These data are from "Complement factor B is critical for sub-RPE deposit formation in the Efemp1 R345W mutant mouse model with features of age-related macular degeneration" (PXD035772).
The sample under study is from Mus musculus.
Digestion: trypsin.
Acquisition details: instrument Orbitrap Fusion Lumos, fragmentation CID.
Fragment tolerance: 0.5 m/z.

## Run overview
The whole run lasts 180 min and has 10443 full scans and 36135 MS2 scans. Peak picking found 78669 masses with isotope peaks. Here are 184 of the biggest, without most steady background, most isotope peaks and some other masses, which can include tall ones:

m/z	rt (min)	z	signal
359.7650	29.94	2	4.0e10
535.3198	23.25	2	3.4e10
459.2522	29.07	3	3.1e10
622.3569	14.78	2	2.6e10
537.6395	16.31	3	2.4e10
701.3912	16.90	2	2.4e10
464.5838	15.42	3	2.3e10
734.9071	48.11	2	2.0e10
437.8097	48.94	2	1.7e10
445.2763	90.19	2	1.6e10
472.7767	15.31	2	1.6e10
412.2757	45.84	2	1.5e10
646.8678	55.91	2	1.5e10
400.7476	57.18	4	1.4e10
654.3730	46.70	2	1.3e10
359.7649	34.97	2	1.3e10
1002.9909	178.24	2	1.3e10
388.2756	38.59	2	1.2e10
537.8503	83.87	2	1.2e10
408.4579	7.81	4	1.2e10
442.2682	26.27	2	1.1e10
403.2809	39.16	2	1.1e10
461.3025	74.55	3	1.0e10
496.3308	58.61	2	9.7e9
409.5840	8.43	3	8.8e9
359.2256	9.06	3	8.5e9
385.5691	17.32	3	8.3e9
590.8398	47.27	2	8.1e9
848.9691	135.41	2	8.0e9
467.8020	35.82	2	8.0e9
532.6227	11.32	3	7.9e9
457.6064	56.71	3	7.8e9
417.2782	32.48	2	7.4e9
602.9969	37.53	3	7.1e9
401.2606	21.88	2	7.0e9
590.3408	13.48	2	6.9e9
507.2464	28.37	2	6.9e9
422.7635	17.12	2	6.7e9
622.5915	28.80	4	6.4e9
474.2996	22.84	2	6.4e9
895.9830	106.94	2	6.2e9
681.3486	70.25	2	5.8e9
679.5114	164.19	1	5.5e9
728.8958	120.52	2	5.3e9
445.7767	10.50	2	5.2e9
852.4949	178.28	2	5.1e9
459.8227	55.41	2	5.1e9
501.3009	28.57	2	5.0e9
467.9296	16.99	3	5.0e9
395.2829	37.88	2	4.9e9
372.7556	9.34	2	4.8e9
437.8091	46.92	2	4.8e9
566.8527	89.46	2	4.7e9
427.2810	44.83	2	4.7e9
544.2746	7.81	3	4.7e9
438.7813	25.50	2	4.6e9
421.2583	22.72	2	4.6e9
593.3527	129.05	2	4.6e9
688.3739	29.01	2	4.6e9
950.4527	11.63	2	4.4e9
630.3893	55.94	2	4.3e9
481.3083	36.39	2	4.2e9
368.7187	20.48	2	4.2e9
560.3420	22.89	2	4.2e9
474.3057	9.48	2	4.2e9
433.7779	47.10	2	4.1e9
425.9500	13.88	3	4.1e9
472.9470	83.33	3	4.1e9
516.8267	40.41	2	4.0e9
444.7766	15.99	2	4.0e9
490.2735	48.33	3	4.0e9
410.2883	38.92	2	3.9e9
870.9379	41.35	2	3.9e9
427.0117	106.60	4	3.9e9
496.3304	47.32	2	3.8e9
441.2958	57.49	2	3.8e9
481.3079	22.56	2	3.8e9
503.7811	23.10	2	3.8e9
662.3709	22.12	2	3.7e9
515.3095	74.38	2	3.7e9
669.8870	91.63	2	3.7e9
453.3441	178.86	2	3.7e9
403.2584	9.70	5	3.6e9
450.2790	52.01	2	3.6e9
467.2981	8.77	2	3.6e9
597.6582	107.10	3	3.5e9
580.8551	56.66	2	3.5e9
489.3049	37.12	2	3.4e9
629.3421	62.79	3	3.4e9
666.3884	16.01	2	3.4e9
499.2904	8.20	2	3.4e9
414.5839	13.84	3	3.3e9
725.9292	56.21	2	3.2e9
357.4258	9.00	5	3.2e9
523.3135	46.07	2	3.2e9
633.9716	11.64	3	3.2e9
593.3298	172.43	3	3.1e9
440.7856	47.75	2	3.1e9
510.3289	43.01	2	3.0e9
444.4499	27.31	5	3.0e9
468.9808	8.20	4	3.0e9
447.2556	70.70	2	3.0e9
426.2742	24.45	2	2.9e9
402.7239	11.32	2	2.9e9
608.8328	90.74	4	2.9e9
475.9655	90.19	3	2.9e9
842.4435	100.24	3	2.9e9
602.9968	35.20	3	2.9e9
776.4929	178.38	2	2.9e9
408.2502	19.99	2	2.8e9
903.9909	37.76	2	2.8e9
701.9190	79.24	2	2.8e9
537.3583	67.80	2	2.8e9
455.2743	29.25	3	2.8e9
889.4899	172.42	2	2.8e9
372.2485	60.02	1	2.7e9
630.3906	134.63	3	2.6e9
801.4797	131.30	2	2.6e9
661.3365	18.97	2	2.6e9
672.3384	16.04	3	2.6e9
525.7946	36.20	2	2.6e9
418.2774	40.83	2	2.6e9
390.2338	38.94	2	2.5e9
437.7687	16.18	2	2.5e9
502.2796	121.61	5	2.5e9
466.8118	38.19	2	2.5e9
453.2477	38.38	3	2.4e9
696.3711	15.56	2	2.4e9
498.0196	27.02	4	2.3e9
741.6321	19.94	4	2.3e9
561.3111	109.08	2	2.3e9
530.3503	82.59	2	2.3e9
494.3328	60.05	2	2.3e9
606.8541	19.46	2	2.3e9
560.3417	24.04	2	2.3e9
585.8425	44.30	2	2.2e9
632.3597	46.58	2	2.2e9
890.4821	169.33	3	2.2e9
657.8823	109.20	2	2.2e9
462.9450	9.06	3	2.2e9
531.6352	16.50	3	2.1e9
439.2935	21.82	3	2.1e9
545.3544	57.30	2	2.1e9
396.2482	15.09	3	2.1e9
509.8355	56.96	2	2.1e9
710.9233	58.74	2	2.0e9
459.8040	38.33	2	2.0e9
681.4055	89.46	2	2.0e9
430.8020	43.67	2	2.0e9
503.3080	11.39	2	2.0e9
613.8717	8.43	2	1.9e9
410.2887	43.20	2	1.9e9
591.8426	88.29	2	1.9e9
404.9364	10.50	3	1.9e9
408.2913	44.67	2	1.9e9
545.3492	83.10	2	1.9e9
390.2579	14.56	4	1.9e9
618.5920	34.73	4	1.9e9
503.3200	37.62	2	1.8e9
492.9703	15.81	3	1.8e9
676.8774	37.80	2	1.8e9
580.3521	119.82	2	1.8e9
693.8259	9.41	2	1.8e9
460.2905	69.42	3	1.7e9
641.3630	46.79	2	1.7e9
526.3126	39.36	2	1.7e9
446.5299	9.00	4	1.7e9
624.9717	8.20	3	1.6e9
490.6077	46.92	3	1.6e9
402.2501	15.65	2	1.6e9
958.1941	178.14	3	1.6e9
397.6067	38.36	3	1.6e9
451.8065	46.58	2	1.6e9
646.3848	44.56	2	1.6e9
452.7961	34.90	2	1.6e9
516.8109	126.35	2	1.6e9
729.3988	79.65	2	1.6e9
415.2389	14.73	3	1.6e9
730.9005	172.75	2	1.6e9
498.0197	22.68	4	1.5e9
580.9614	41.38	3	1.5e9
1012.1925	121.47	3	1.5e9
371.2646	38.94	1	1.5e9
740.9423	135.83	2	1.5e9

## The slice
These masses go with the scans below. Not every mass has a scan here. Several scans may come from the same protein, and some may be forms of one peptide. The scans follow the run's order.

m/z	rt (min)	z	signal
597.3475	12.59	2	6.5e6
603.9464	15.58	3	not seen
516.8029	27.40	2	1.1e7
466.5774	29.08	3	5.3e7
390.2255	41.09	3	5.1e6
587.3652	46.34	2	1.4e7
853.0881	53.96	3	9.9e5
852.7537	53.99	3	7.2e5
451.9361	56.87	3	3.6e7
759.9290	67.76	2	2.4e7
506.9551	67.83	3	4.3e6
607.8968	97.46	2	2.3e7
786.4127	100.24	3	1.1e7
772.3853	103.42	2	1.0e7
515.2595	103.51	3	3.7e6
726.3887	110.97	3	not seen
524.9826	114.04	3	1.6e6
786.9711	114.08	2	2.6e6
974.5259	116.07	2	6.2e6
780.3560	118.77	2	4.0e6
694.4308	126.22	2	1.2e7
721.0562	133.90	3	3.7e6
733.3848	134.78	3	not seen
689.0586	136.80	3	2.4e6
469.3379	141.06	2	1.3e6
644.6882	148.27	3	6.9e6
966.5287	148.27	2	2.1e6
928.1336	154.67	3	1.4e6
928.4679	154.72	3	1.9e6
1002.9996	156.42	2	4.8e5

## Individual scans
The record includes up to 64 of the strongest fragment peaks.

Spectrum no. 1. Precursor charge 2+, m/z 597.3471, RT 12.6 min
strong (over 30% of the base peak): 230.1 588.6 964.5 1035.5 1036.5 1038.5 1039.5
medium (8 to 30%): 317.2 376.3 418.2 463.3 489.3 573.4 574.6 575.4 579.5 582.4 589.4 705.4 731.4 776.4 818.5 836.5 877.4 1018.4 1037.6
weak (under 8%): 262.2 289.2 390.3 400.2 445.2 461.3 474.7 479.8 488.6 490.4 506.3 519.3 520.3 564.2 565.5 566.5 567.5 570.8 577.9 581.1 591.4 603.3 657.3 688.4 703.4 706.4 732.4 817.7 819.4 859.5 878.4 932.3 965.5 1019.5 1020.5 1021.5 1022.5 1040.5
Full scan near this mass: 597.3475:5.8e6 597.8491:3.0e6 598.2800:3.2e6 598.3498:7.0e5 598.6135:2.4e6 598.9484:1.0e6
Rank 1: [+229.1629]-STANQSK[+229.1629]
Match probability: 0.99
Close rivals: none found
Source protein: E3 ubiquitin-protein ligase Praja-1 (Pja1, O55176)
Fragment ions: [(289.2, "a1+"), (317.2, "b1+"), (376.3, "y1+"), (390.3, "a2+"), (400.2, "b2-H2O+"), (418.2, "b2+"), (445.2, "y2-H2O+"), (461.3, "a3+"), (463.3, "y2+"), (489.3, "b3+"), (490.4, "b3+ isotope"), (573.4, "y3-H2O+"), (588.6, "precursor-H2O++"), (591.4, "y3+"), (603.3, "b4+"), (688.4, "y4-NH3+"), (705.4, "y4+"), (706.4, "y4+ isotope"), (731.4, "b5+"), (732.4, "b5+ isotope"), (776.4, "y5+"), (818.5, "b6+"), (819.4, "b6+ isotope"), (859.5, "y6-H2O+"), (877.4, "y6+"), (878.4, "y6+ isotope")]

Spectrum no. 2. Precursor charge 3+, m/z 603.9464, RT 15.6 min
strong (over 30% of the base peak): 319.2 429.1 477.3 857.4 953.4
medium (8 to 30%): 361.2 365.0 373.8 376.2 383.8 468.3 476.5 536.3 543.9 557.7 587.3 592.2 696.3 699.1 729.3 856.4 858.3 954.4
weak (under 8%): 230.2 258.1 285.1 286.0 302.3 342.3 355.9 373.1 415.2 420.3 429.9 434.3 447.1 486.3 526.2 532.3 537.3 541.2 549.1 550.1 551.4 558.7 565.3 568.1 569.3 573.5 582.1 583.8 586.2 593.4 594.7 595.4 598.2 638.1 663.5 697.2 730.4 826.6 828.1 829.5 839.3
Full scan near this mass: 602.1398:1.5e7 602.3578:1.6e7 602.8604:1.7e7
Rank 1: [+229.1629]-THTC[+57.0215]QPC[+57.0215]C[+57.0215]C[+57.0215]K[+229.1629]
Match probability: 0.99
Close rivals: none found
Source protein: Keratin associated protein 31-1 (Krtap31-1, Q9D644) (or a close relative)
Fragment ions: [(365.0, "b4++"), (376.2, "y1+"), (429.1, "b5++"), (468.3, "b2+"), (477.3, "y5++"), (536.3, "y2+"), (537.3, "y2+ isotope"), (551.4, "b3-H2O+"), (557.7, "b7++"), (569.3, "b3+"), (696.3, "y3+"), (697.2, "y3+ isotope"), (729.3, "b4+"), (730.4, "b4+ isotope"), (856.4, "y4+"), (857.4, "b5+"), (858.3, "b5+ isotope"), (953.4, "y5+")]

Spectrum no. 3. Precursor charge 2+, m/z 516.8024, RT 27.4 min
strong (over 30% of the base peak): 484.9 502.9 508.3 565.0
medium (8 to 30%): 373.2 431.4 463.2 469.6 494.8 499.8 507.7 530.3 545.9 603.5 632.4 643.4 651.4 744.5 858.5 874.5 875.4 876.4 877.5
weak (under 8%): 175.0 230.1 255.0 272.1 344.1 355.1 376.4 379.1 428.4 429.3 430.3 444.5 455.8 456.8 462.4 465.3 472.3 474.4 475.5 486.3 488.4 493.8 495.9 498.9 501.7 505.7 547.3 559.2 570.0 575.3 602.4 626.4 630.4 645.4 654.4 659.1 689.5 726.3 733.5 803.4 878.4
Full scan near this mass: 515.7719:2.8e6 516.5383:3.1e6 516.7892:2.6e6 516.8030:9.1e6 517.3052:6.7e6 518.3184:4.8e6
Rank 1: [+229.1629]-NSVLTNR
Match probability: 0.99
Close rivals: none found
Source protein: Putative helicase MOV-10 (Mov10, P23249)
Fragment ions: [(175.0, "y1+"), (272.1, "y2-NH3+"), (344.1, "b1+"), (373.2, "y3-NH3+"), (486.3, "y4-NH3+"), (507.7, "precursor-H2O++"), (530.3, "b3+"), (602.4, "y5+"), (626.4, "b4-NH3+"), (643.4, "b4+"), (689.5, "y6+"), (726.3, "b5-H2O+"), (744.5, "b5+"), (858.5, "b6+")]

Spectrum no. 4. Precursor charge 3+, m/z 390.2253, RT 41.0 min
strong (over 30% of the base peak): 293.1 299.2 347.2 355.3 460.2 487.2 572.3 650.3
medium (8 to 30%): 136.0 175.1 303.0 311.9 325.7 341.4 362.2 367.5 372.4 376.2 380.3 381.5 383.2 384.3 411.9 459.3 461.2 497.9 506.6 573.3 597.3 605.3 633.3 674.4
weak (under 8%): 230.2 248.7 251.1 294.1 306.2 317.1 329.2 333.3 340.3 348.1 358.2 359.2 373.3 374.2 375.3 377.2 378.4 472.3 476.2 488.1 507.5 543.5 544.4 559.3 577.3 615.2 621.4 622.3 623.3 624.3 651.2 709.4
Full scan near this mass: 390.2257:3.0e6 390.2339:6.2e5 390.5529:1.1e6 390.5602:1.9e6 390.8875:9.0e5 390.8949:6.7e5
Rank 1: [+229.1629]-TGAIHIGDR
Match probability: 0.95
Close rivals: none found
Source protein: Glutamate receptor-interacting protein 1 (Grip1, Q925T6)
Fragment ions: [(175.1, "y1+"), (299.2, "y5++"), (347.2, "y3+"), (355.3, "b5++"), (411.9, "b6++"), (459.3, "b3+"), (460.2, "y4+"), (461.2, "y4+ isotope"), (497.9, "b8++"), (572.3, "b4+"), (573.3, "b4+ isotope"), (597.3, "y5+"), (709.4, "b5+")]

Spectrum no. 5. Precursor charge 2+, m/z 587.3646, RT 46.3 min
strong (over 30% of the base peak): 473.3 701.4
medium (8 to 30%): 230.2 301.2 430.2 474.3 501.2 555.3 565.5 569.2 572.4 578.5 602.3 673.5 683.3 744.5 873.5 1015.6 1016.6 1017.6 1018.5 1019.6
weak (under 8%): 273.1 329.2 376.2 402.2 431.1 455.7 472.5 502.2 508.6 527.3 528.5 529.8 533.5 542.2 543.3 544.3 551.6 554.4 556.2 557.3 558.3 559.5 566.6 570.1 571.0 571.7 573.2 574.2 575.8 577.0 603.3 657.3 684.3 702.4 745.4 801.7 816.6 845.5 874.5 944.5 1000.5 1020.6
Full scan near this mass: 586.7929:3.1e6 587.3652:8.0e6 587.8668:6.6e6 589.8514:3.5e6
Rank 1: [+229.1629]-AEATVPK[+229.1629]
Match probability: 0.99
Close rivals: none found
Source protein: Propionyl-CoA carboxylase beta chain, mitochondrial (Pccb, Q99MN9)
Fragment ions: [(273.1, "a1+"), (301.2, "b1+"), (376.2, "y1+"), (402.2, "a2+"), (430.2, "b2+"), (431.1, "b2+ isotope"), (473.3, "y2+"), (474.3, "y2+ isotope"), (501.2, "b3+"), (502.2, "b3+ isotope"), (554.4, "y3-H2O+"), (555.3, "y3-NH3+"), (556.2, "y3-NH3+ isotope"), (572.4, "y3+"), (573.2, "y3+ isotope"), (578.5, "precursor-H2O++"), (602.3, "b4+"), (603.3, "b4+ isotope"), (673.5, "y4+"), (683.3, "b5-H2O+"), (684.3, "b5-H2O+ isotope"), (701.4, "b5+"), (702.4, "b5+ isotope"), (744.5, "y5+"), (745.4, "y5+ isotope"), (873.5, "y6+"), (874.5, "y6+ isotope")]

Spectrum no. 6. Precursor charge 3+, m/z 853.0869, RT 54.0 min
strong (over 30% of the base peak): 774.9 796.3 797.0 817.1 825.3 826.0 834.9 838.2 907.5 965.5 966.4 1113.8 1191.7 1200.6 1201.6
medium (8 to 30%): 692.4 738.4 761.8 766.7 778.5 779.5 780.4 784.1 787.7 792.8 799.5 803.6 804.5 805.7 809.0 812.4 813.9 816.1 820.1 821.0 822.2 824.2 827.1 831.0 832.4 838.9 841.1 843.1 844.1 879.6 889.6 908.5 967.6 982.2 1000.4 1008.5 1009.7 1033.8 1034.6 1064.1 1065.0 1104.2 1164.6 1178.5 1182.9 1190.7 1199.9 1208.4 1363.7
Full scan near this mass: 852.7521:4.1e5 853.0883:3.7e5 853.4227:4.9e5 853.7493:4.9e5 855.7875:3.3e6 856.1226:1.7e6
Rank 1: [+229.1629]-TVFNSETPSRQN[+0.9840]SVSSNTSQR with an M+1 precursor
Match probability: 0.70
Close rivals: [+229.1629]-TVFNSETPSRQNSVSSN[+0.9840]TSQR with an M+1 precursor, probability 0.10
Source protein: Target of Myb1 membrane trafficking protein (Tom1, O88746)
Fragment ions for the first candidate: [(692.4, "y6+"), (774.9, "y14++"), (778.5, "b5+"), (796.3, "b12++"), (825.3, "y15++"), (907.5, "b6+"), (908.5, "b6+ isotope"), (965.5, "y9+"), (966.4, "y9+ isotope"), (1008.5, "b7+"), (1033.8, "b17++"), (1064.1, "y19++"), (1113.8, "y20++"), (1191.7, "b20++")]

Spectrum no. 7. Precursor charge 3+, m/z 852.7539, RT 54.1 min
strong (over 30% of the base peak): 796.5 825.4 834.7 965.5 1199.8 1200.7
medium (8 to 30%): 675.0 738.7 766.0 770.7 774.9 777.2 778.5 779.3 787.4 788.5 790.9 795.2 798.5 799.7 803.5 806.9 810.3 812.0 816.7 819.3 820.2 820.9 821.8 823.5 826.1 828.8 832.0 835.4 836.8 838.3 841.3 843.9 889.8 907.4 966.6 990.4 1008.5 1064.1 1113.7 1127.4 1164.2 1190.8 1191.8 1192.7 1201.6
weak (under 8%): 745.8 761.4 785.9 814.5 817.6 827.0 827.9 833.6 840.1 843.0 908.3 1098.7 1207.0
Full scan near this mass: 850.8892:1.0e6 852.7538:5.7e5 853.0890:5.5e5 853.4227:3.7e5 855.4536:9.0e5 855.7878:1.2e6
Rank 1: [+229.1629]-TVFNSETPSRQN[+0.9840]SVSSNTSQR
Match probability: 0.95
Close rivals: none found
Source protein: Target of Myb1 membrane trafficking protein (Tom1, O88746)
Fragment ions: [(675.0, "b10++"), (774.9, "y14++"), (778.5, "b5+"), (779.3, "y7+"), (796.5, "b12++"), (825.4, "y15++"), (840.1, "b13++"), (889.8, "b14++ or y16++"), (907.4, "b6+"), (908.3, "b6+ isotope"), (965.5, "y9+"), (966.6, "y9+ isotope"), (990.4, "y18++ or b7-H2O+"), (1008.5, "b7+"), (1064.1, "y19++"), (1113.7, "y20++"), (1191.8, "b20++")]

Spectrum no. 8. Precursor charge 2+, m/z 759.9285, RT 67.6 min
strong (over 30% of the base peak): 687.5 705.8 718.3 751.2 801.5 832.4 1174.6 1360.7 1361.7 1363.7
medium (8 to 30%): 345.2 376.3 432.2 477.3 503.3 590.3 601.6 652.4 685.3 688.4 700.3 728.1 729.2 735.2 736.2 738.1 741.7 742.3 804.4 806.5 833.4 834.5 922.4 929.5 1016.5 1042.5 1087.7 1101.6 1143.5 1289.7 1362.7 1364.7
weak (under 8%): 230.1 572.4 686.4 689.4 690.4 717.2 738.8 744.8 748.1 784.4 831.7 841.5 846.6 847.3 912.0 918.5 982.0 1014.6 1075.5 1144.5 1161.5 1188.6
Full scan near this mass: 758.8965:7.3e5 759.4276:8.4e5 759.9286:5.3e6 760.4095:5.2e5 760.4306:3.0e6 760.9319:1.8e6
Rank 1: [+229.1629]-DSASQNPLTK[+229.1629]
Match probability: 0.99
Close rivals: none found
Source protein: Integrin alpha-M (Itgam, P05555)
Fragment ions: [(345.2, "b1+"), (376.3, "y1+"), (432.2, "b2+"), (477.3, "y2+"), (503.3, "b3+"), (590.3, "b4+ or y3+"), (687.5, "y4+"), (688.4, "y4+ isotope"), (690.4, "a5+"), (700.3, "b5-H2O+"), (718.3, "b5+"), (751.2, "precursor-H2O++"), (784.4, "y5-NH3+"), (801.5, "y5+"), (804.4, "a6+"), (832.4, "b6+"), (833.4, "b6+ isotope"), (929.5, "y6+"), (1014.6, "a8+"), (1016.5, "y7+"), (1042.5, "b8+"), (1087.7, "y8+"), (1143.5, "b9+"), (1144.5, "b9+ isotope"), (1174.6, "y9+")]

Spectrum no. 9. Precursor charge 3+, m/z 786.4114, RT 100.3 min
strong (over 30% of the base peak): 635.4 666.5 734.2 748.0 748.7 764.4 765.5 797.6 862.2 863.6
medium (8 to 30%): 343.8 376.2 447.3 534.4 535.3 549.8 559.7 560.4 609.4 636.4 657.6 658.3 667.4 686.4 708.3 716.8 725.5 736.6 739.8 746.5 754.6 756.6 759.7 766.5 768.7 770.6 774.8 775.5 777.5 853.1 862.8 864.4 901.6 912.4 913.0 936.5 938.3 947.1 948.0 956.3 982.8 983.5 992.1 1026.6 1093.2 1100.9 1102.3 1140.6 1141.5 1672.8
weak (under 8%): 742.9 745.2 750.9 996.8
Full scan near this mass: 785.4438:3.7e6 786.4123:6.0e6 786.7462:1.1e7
Rank 1: [+229.1629]-NRADQW[+3.9949]NVNYVETSAK[+229.1629]
Match probability: 0.75
Close rivals: none found
Source protein: Ras-related protein Ral-A (Rala, P63321), if the peptide is right
Fragment ions: [(343.8, "b4++"), (376.2, "y1+"), (447.3, "y2+"), (534.4, "y3+"), (535.3, "y3+ isotope"), (609.4, "b8++"), (635.4, "y4+"), (636.4, "y4+ isotope"), (666.5, "b9++"), (686.4, "b4+"), (746.5, "y5-H2O+"), (748.0, "b10++"), (764.4, "y5+"), (797.6, "b11++"), (853.1, "b12-H2O++"), (862.2, "b12++"), (863.6, "y6+"), (864.4, "y6+ isotope"), (912.4, "b13++"), (947.1, "b14-H2O++"), (956.3, "b14++"), (1026.6, "y7+"), (1140.6, "y8+")]

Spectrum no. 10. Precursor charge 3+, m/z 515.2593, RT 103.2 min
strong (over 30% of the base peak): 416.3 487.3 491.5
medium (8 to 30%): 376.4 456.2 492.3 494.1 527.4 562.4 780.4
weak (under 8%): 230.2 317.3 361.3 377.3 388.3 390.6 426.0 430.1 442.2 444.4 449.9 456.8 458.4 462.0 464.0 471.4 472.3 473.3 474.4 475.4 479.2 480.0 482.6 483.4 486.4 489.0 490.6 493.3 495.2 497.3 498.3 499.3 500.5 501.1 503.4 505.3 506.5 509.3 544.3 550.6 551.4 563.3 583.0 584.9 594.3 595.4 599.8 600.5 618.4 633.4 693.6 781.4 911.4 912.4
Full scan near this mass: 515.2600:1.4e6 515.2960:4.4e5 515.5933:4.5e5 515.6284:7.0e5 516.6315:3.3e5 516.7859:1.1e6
Rank 1: [+229.1629]-C[+57.0215]ADFGMAADK[+229.1629]
Match probability: 0.99
Close rivals: none found
Source protein: Propionyl-CoA carboxylase beta chain, mitochondrial (Pccb, Q99MN9)
Fragment ions: [(376.4, "y1+"), (377.3, "y1+ isotope"), (456.2, "b6++"), (473.3, "y2-H2O+"), (491.5, "b7++ or y2+"), (527.4, "b8++"), (562.4, "y3+"), (563.3, "y3+ isotope"), (584.9, "b9++"), (633.4, "y4+"), (780.4, "b5+"), (781.4, "b5+ isotope"), (911.4, "b6+"), (912.4, "b6+ isotope")]

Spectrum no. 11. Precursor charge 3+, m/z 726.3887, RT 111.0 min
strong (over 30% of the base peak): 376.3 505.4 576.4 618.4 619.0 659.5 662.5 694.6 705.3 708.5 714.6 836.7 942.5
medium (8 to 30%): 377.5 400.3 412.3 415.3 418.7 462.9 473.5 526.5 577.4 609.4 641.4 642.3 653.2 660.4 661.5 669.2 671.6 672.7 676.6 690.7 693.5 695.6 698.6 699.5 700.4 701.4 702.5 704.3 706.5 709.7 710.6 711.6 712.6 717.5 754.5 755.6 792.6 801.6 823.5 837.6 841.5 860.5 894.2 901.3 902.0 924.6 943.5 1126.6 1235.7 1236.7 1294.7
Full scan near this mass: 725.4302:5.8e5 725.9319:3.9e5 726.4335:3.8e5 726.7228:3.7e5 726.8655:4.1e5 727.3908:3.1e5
Rank 1: [+229.1629]-NAPELSTPSSQLM[+15.9949]AEK[+229.1629]
Match probability: 0.99
Close rivals: none found
Source protein: Uncharacterized protein C6orf132 homolog (Q91Z58)
Fragment ions: [(376.3, "y1+"), (377.5, "y1+ isotope"), (415.3, "b2+"), (505.4, "y2+"), (526.5, "y7++"), (576.4, "y3+"), (577.4, "y3+ isotope"), (618.4, "y9++"), (641.4, "b4+"), (642.3, "b4+ isotope"), (662.5, "b11-H2O++"), (669.2, "y10++"), (671.6, "b11++"), (754.5, "b5+"), (755.6, "b5+ isotope"), (792.6, "b13-H2O++"), (801.6, "b13++"), (823.5, "b6-H2O+"), (836.7, "y5+ or b14++"), (841.5, "b6+"), (924.6, "b7-H2O+"), (942.5, "b7+"), (943.5, "b7+ isotope"), (1126.6, "b9+"), (1235.7, "y9+"), (1236.7, "y9+ isotope")]

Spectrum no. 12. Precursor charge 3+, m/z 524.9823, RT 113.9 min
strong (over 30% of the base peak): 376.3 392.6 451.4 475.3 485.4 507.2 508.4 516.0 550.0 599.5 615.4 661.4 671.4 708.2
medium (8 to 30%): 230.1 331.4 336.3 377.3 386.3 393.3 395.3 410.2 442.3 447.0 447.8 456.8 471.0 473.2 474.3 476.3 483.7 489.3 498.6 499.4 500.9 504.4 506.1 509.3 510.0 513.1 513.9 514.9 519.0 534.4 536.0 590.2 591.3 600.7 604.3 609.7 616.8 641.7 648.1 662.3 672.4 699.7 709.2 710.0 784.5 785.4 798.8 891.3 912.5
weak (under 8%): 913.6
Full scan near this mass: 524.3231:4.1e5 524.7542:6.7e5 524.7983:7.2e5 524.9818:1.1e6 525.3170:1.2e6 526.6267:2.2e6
Rank 1: [+229.1629]-QIEALQGEVK[+229.1629]
Match probability: 0.99
Close rivals: none found
Source protein: Early endosome antigen 1 (Eea1, Q8BL66)
Fragment ions: [(331.4, "y4++"), (376.3, "y1+"), (377.3, "y1+ isotope"), (392.6, "b5++"), (395.3, "y5++"), (456.8, "b6++"), (475.3, "y2+"), (476.3, "y2+ isotope"), (485.4, "b7++"), (550.0, "b8++"), (599.5, "b9++"), (604.3, "y3+"), (661.4, "y4+"), (662.3, "y4+ isotope"), (671.4, "b4+"), (672.4, "b4+ isotope"), (784.5, "b5+"), (785.4, "b5+ isotope"), (912.5, "b6+"), (913.6, "b6+ isotope")]

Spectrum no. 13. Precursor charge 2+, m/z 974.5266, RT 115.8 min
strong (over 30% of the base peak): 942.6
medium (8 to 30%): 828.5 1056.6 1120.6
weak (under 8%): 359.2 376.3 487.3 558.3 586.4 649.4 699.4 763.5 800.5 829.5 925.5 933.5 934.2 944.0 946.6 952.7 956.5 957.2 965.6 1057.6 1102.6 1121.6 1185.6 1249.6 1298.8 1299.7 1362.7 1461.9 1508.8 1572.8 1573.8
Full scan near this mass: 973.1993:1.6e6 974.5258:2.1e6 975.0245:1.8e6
Rank 1: [+229.1629]-EQVLEPM[+15.9949]LNGTDK[+229.1629]
Match probability: 0.99
Close rivals: none found
Source protein: DNA topoisomerase 2-beta (Top2b, Q64511)
Fragment ions: [(376.3, "y1+"), (487.3, "b2+"), (586.4, "b3+"), (649.4, "y4+"), (699.4, "b4+"), (763.5, "y5+"), (828.5, "b5+"), (829.5, "b5+ isotope"), (1102.6, "y8-H2O+"), (1120.6, "y8+"), (1121.6, "y8+ isotope"), (1185.6, "b8+"), (1249.6, "y9+"), (1362.7, "y10+")]

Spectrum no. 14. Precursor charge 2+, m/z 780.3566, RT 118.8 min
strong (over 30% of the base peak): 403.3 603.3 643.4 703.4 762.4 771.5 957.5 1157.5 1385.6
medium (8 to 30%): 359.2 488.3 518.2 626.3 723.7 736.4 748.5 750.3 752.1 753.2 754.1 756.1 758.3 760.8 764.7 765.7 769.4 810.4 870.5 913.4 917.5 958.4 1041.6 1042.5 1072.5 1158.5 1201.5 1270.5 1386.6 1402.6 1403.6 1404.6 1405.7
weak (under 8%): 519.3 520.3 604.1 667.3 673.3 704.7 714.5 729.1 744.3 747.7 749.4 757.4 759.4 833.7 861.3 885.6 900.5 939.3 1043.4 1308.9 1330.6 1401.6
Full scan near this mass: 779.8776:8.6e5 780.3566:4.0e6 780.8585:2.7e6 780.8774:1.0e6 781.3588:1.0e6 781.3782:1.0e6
Rank 1: [+229.1629]-EEDFYEDLDR
Match probability: 0.99
Close rivals: none found
Source protein: Guanylate cyclase soluble subunit beta-1 (Gucy1b1, O54865)
Fragment ions: [(359.2, "b1+"), (403.3, "y3+"), (488.3, "b2+"), (518.2, "y4+"), (603.3, "b3+"), (604.1, "b3+ isotope"), (750.3, "b4+"), (771.5, "precursor-H2O++"), (810.4, "y6+"), (913.4, "b5+"), (957.5, "y7+"), (958.4, "y7+ isotope"), (1042.5, "b6+"), (1043.4, "b6+ isotope"), (1072.5, "y8+"), (1157.5, "b7+"), (1158.5, "b7+ isotope"), (1201.5, "y9+"), (1270.5, "b8+"), (1385.6, "b9+"), (1386.6, "b9+ isotope")]

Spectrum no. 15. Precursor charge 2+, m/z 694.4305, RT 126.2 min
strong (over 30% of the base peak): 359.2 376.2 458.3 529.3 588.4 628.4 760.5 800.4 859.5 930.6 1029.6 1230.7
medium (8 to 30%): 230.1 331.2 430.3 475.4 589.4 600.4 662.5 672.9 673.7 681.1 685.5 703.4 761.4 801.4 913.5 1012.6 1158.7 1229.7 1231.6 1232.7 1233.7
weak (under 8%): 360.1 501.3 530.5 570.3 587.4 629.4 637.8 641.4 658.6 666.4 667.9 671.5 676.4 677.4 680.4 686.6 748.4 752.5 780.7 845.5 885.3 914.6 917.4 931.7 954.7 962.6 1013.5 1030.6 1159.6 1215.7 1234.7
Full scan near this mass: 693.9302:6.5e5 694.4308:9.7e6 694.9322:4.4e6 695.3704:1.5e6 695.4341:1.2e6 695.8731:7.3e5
Rank 1: [+229.1629]-EVAVGDIVK[+229.1629]
Match probability: 0.99
Close rivals: none found
Source protein: Phospholipid-transporting ATPase IB (Atp8a2, P98200)
Fragment ions: [(331.2, "a1+"), (359.2, "b1+"), (360.1, "b1+ isotope"), (376.2, "y1+"), (430.3, "a2+"), (458.3, "b2+"), (475.4, "y2+"), (501.3, "a3+"), (529.3, "b3+"), (530.5, "b3+ isotope"), (588.4, "y3+"), (589.4, "y3+ isotope"), (600.4, "a4+"), (628.4, "b4+"), (629.4, "b4+ isotope"), (703.4, "y4+"), (760.5, "y5+"), (761.4, "y5+ isotope"), (800.4, "b6+"), (801.4, "b6+ isotope"), (859.5, "y6+"), (913.5, "b7+"), (914.6, "b7+ isotope"), (930.6, "y7+"), (931.7, "y7+ isotope"), (1012.6, "b8+"), (1013.5, "b8+ isotope"), (1029.6, "y8+"), (1030.6, "y8+ isotope")]

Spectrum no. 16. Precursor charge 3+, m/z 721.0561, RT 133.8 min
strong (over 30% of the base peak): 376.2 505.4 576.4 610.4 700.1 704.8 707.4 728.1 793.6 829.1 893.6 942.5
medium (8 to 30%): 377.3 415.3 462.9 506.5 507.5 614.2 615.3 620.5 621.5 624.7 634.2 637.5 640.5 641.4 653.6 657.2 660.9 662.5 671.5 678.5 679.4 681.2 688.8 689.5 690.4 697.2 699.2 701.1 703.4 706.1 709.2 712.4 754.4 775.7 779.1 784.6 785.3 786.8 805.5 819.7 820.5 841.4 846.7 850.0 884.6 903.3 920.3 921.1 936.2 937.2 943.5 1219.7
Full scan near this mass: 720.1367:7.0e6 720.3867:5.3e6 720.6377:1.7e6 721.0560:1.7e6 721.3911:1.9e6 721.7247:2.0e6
Compared with scan 11, the neutral mass is about 16.00 Da lighter. The peaks in common include scan 11's b4+, b5+, b6+, b7+, b11++, y1+, y2+ and y3+. Shifted by that mass, divided by the ion's charge: scan 11's b13++ to 793.6, y9+ to 1219.7, y9++ to 610.4, y10++ to 660.9.
Rank 1: [+229.1629]-NAPELSTPSSQLMAEK[+229.1629]
Match probability: 0.99
Close rivals: none found
Source protein: Uncharacterized protein C6orf132 homolog (Q91Z58)
Fragment ions: [(376.2, "y1+"), (377.3, "y1+ isotope"), (415.3, "b2+"), (505.4, "y2+"), (506.5, "y2+ isotope"), (576.4, "y3+"), (610.4, "y9++"), (641.4, "b4+"), (660.9, "y10++"), (671.5, "b11++"), (704.8, "y11++"), (707.4, "y4+"), (728.1, "b12++"), (754.4, "b5+"), (793.6, "b13++"), (820.5, "y5+"), (829.1, "b14++"), (841.4, "b6+"), (884.6, "b15-H2O++"), (893.6, "b15++"), (942.5, "b7+"), (943.5, "b7+ isotope"), (1219.7, "y9+")]

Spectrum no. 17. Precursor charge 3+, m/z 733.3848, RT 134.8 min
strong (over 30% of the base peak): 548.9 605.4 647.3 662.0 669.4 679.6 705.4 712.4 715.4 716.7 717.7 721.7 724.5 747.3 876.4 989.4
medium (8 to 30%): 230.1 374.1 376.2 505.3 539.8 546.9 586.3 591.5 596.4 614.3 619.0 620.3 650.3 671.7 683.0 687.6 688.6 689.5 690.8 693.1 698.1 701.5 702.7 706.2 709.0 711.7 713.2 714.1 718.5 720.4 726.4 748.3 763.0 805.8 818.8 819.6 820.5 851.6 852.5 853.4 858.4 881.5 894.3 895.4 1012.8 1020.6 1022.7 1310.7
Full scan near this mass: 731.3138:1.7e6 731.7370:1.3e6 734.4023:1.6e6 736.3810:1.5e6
Rank 1: [+229.1629]-LRDPAVQSLLEPGEC[+57.0215]ER
Match probability: 0.99
Close rivals: none found
Source protein: Ankyrin repeat domain 50 (Ankrd50, F7BE84)
Fragment ions: [(374.1, "y6++"), (505.3, "b7++"), (539.8, "b8-H2O++"), (548.9, "b8++"), (586.3, "a3+ or y10-H2O++"), (596.4, "b3-H2O+ or b9-H2O++"), (605.4, "b9++"), (614.3, "b3+"), (650.3, "y5+"), (662.0, "b10++"), (709.0, "y12++"), (726.4, "b11++"), (747.3, "y6+"), (748.3, "y6+ isotope"), (876.4, "y7+"), (881.5, "b6+"), (989.4, "y8+"), (1012.8, "b16++")]

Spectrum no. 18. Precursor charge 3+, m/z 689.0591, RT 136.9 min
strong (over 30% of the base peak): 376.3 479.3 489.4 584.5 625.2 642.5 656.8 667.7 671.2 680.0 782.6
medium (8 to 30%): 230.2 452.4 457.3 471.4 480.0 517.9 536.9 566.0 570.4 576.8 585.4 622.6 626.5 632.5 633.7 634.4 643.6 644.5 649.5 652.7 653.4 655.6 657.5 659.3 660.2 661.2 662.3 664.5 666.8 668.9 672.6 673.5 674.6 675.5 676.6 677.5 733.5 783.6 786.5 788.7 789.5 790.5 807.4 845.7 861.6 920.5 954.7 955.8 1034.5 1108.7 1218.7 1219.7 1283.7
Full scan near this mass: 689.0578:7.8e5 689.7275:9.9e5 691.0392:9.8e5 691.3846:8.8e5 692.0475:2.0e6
Rank 1: [+229.1629]-LAGIVVPNDGNC[+57.0215]HLK[+229.1629]
Match probability: 0.99
Close rivals: none found
Source protein: Integrin beta-8 (Itgb8, Q0VBD0)
Fragment ions: [(376.3, "y1+"), (471.4, "b3+ or y2-H2O+"), (479.3, "y6++"), (489.4, "y2+"), (536.9, "y7++"), (584.5, "b4+"), (585.4, "b4+ isotope"), (626.5, "y3+"), (642.5, "y9++"), (782.6, "b6+"), (783.6, "b6+ isotope"), (786.5, "y4+"), (845.7, "b14++"), (1108.7, "b9+"), (1283.7, "y9+")]

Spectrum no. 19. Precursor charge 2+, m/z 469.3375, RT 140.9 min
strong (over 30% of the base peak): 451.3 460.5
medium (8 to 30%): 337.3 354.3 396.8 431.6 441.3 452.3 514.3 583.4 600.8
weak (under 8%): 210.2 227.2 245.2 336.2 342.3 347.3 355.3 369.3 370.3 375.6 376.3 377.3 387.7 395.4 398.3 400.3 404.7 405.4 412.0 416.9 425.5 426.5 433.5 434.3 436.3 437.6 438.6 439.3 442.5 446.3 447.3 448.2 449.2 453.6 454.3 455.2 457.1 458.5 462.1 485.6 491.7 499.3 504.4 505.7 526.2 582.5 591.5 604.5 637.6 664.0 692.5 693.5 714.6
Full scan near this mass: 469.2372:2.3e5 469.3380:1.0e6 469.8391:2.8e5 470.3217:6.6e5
Rank 1: no peptide assigned

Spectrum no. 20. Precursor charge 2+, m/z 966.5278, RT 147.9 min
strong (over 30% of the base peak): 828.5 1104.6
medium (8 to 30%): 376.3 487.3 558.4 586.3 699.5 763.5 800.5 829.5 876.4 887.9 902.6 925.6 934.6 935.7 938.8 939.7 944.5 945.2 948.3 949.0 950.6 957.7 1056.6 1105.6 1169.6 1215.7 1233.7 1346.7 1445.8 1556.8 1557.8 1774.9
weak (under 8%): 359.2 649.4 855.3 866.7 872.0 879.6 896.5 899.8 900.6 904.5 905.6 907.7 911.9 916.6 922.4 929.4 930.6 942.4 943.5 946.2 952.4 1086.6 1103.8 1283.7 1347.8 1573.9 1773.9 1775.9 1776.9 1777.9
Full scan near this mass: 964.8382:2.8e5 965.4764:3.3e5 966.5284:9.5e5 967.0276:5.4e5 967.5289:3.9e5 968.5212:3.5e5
Relative to scan 13, the neutral mass is about 16.00 Da lighter. Shared peaks include that scan's b2+, b3+, b4+, b5+, y1+, y4+ and y5+. Moved by the same mass: scan 13's b8+ to 1169.6, y8+ to 1104.6, y9+ to 1233.7, y10+ to 1346.7.
Rank 1: [+229.1629]-EQVLEPMLNGTDK[+229.1629]
Match probability: 0.99
Close rivals: none found
Source protein: DNA topoisomerase 2-beta (Top2b, Q64511)
Fragment ions: [(359.2, "b1+"), (376.3, "y1+"), (487.3, "b2+"), (558.4, "a3+"), (586.3, "b3+"), (649.4, "y4+"), (699.5, "b4+"), (763.5, "y5+"), (800.5, "a5+"), (828.5, "b5+"), (829.5, "b5+ isotope"), (876.4, "y6+"), (907.7, "b6-H2O+"), (925.6, "b6+"), (957.7, "precursor-H2O++"), (1056.6, "b7+"), (1086.6, "y8-H2O+"), (1104.6, "y8+"), (1105.6, "y8+ isotope"), (1169.6, "b8+"), (1215.7, "y9-H2O+"), (1233.7, "y9+"), (1283.7, "b9+"), (1346.7, "y10+"), (1347.8, "y10+ isotope"), (1445.8, "y11+"), (1556.8, "b12+"), (1557.8, "b12+ isotope"), (1573.9, "y12+")]

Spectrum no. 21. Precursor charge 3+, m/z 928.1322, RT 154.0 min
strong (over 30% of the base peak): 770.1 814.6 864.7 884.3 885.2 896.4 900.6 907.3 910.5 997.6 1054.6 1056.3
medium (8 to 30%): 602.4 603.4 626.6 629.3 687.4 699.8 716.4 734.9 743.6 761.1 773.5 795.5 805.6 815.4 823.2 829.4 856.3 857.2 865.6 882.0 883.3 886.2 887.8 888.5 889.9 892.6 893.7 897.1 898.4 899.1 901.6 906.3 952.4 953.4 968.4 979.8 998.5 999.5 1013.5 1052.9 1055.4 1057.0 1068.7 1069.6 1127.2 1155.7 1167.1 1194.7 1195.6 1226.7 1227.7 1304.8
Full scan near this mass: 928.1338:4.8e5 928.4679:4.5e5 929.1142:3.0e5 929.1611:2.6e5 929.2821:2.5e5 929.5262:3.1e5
Rank 1: [+229.1629]-TNQLEDTYGM[+15.9949]SAATGPATVVQNLR
Match probability: 0.90
Close rivals: none found
Source protein: Inter-alpha-trypsin inhibitor heavy chain H5 (Itih5, Q8BJD1)
Fragment ions: [(629.3, "y5+"), (770.1, "b12-H2O++"), (814.6, "b13++"), (829.4, "y7+"), (864.7, "b14++"), (884.3, "b15-H2O++"), (900.6, "y8+"), (901.6, "y8+ isotope"), (997.6, "y9+"), (998.5, "y9+ isotope"), (1013.5, "b7-H2O+"), (1054.6, "y10+"), (1055.4, "y10+ isotope"), (1127.2, "b20++"), (1155.7, "y11+"), (1226.7, "y12+ or y23++"), (1304.8, "b23++")]

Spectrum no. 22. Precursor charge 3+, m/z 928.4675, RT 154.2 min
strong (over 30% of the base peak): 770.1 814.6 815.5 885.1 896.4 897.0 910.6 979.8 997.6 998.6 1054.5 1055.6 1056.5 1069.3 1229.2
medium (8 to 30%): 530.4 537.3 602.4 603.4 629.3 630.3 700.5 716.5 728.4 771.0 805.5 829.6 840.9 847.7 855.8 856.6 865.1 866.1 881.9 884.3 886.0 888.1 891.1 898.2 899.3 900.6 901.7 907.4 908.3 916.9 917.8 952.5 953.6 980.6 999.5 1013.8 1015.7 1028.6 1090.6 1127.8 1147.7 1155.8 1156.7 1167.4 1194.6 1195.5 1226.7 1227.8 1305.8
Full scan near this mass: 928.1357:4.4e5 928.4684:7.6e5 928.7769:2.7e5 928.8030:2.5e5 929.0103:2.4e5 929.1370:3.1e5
Rank 1: [+229.1629]-TNQLEDTYGM[+15.9949]SAATGPATVVQNLR with an M+1 precursor
Match probability: 0.90
Close rivals: none found
Source protein: Inter-alpha-trypsin inhibitor heavy chain H5 (Itih5, Q8BJD1)
Fragment ions: [(530.4, "y4+"), (629.3, "y5+"), (630.3, "y5+ isotope"), (728.4, "y6+"), (770.1, "b12-H2O++"), (814.6, "b13++"), (815.5, "b5+"), (829.6, "y7+"), (865.1, "b14++"), (900.6, "y8+"), (997.6, "y9+"), (1054.5, "y10+"), (1155.8, "y11+"), (1194.6, "b8+"), (1195.5, "b8+ isotope"), (1226.7, "y12+ or y23++")]

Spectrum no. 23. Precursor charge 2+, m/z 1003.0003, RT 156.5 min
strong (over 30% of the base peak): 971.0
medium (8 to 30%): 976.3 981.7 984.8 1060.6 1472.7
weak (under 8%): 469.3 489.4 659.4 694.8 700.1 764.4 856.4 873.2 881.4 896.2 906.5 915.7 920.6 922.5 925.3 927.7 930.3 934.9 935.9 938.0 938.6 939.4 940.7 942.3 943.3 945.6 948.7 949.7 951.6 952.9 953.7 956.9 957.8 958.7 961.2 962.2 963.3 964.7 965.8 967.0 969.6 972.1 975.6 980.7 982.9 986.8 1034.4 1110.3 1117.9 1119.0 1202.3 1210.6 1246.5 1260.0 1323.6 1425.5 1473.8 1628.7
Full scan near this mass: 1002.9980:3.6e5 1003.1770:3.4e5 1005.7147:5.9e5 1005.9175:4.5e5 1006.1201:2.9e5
Rank 1: [+229.1629]-M[+15.9949]GVPEADLC[+57.0215]SPSDLLR
Match probability: 0.90
Close rivals: none found
Source protein: Leucine-rich repeat and calponin homology domain-containing protein 4 (Lrch4, Q921G6)
Fragment ions: [(945.6, "b7+"), (1060.6, "y9+"), (1246.5, "y11+"), (1472.7, "y13+"), (1473.8, "y13+ isotope"), (1628.7, "y15+")]

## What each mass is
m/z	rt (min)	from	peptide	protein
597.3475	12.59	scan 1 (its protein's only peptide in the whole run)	[+229.1629]-STANQSK[+229.1629]	Pja1 (rests on one peptide)
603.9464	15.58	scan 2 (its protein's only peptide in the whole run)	[+229.1629]-THTC[+57.0215]QPC[+57.0215]C[+57.0215]C[+57.0215]K[+229.1629]	Krtap31-1 (or a close relative) (rests on one peptide)
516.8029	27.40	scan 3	[+229.1629]-NSVLTNR	Mov10
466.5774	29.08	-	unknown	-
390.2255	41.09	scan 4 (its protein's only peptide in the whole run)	[+229.1629]-TGAIHIGDR	Grip1 (rests on one peptide)
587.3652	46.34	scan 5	[+229.1629]-AEATVPK[+229.1629]	Pccb
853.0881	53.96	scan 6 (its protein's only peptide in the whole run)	[+229.1629]-TVFNSETPSRQN[+0.9840]SVSSNTSQR with an M+1 precursor (uncertain)	Tom1 (rests on one peptide)
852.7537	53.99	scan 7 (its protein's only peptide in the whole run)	[+229.1629]-TVFNSETPSRQN[+0.9840]SVSSNTSQR	Tom1 (rests on one peptide)
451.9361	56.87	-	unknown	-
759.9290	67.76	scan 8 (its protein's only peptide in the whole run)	[+229.1629]-DSASQNPLTK[+229.1629]	Itgam (rests on one peptide)
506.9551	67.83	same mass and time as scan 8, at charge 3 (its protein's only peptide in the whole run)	[+229.1629]-DSASQNPLTK[+229.1629]	Itgam (rests on one peptide)
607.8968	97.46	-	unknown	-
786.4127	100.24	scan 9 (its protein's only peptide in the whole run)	[+229.1629]-NRADQW[+3.9949]NVNYVETSAK[+229.1629] (uncertain)	Rala, if the peptide is right (rests on one peptide)
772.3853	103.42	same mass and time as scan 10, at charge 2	[+229.1629]-C[+57.0215]ADFGMAADK[+229.1629]	Pccb
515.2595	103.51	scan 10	[+229.1629]-C[+57.0215]ADFGMAADK[+229.1629]	Pccb
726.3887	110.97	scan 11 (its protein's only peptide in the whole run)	[+229.1629]-NAPELSTPSSQLM[+15.9949]AEK[+229.1629]	Uncharacterized protein C6orf132 homolog (Q91Z58) (rests on one peptide)
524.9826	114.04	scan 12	[+229.1629]-QIEALQGEVK[+229.1629]	Eea1
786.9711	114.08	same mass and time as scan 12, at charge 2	[+229.1629]-QIEALQGEVK[+229.1629]	Eea1
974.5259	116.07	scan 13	[+229.1629]-EQVLEPM[+15.9949]LNGTDK[+229.1629]	Top2b
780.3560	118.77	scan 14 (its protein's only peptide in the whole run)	[+229.1629]-EEDFYEDLDR	Gucy1b1 (rests on one peptide)
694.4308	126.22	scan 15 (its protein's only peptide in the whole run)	[+229.1629]-EVAVGDIVK[+229.1629]	Atp8a2 (rests on one peptide)
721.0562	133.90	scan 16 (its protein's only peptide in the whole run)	[+229.1629]-NAPELSTPSSQLMAEK[+229.1629]	Uncharacterized protein C6orf132 homolog (Q91Z58) (rests on one peptide)
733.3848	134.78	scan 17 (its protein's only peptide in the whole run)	[+229.1629]-LRDPAVQSLLEPGEC[+57.0215]ER	Ankrd50 (rests on one peptide)
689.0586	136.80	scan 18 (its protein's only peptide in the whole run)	[+229.1629]-LAGIVVPNDGNC[+57.0215]HLK[+229.1629]	Itgb8 (rests on one peptide)
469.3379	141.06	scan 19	unknown	-
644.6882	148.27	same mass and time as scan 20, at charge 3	[+229.1629]-EQVLEPMLNGTDK[+229.1629]	Top2b
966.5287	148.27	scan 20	[+229.1629]-EQVLEPMLNGTDK[+229.1629]	Top2b
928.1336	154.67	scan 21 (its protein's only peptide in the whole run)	[+229.1629]-TNQLEDTYGM[+15.9949]SAATGPATVVQNLR	Itih5 (rests on one peptide)
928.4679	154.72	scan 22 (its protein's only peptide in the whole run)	[+229.1629]-TNQLEDTYGM[+15.9949]SAATGPATVVQNLR with an M+1 precursor	Itih5 (rests on one peptide)
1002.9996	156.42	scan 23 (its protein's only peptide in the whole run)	[+229.1629]-M[+15.9949]GVPEADLC[+57.0215]SPSDLLR	Lrch4 (rests on one peptide)

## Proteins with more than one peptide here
- Scans 5 and 10: 2 peptides of Propionyl-CoA carboxylase beta chain, mitochondrial (Pccb, Q99MN9). These scans cover residues 92-101 and 422-428 of its 541 residues.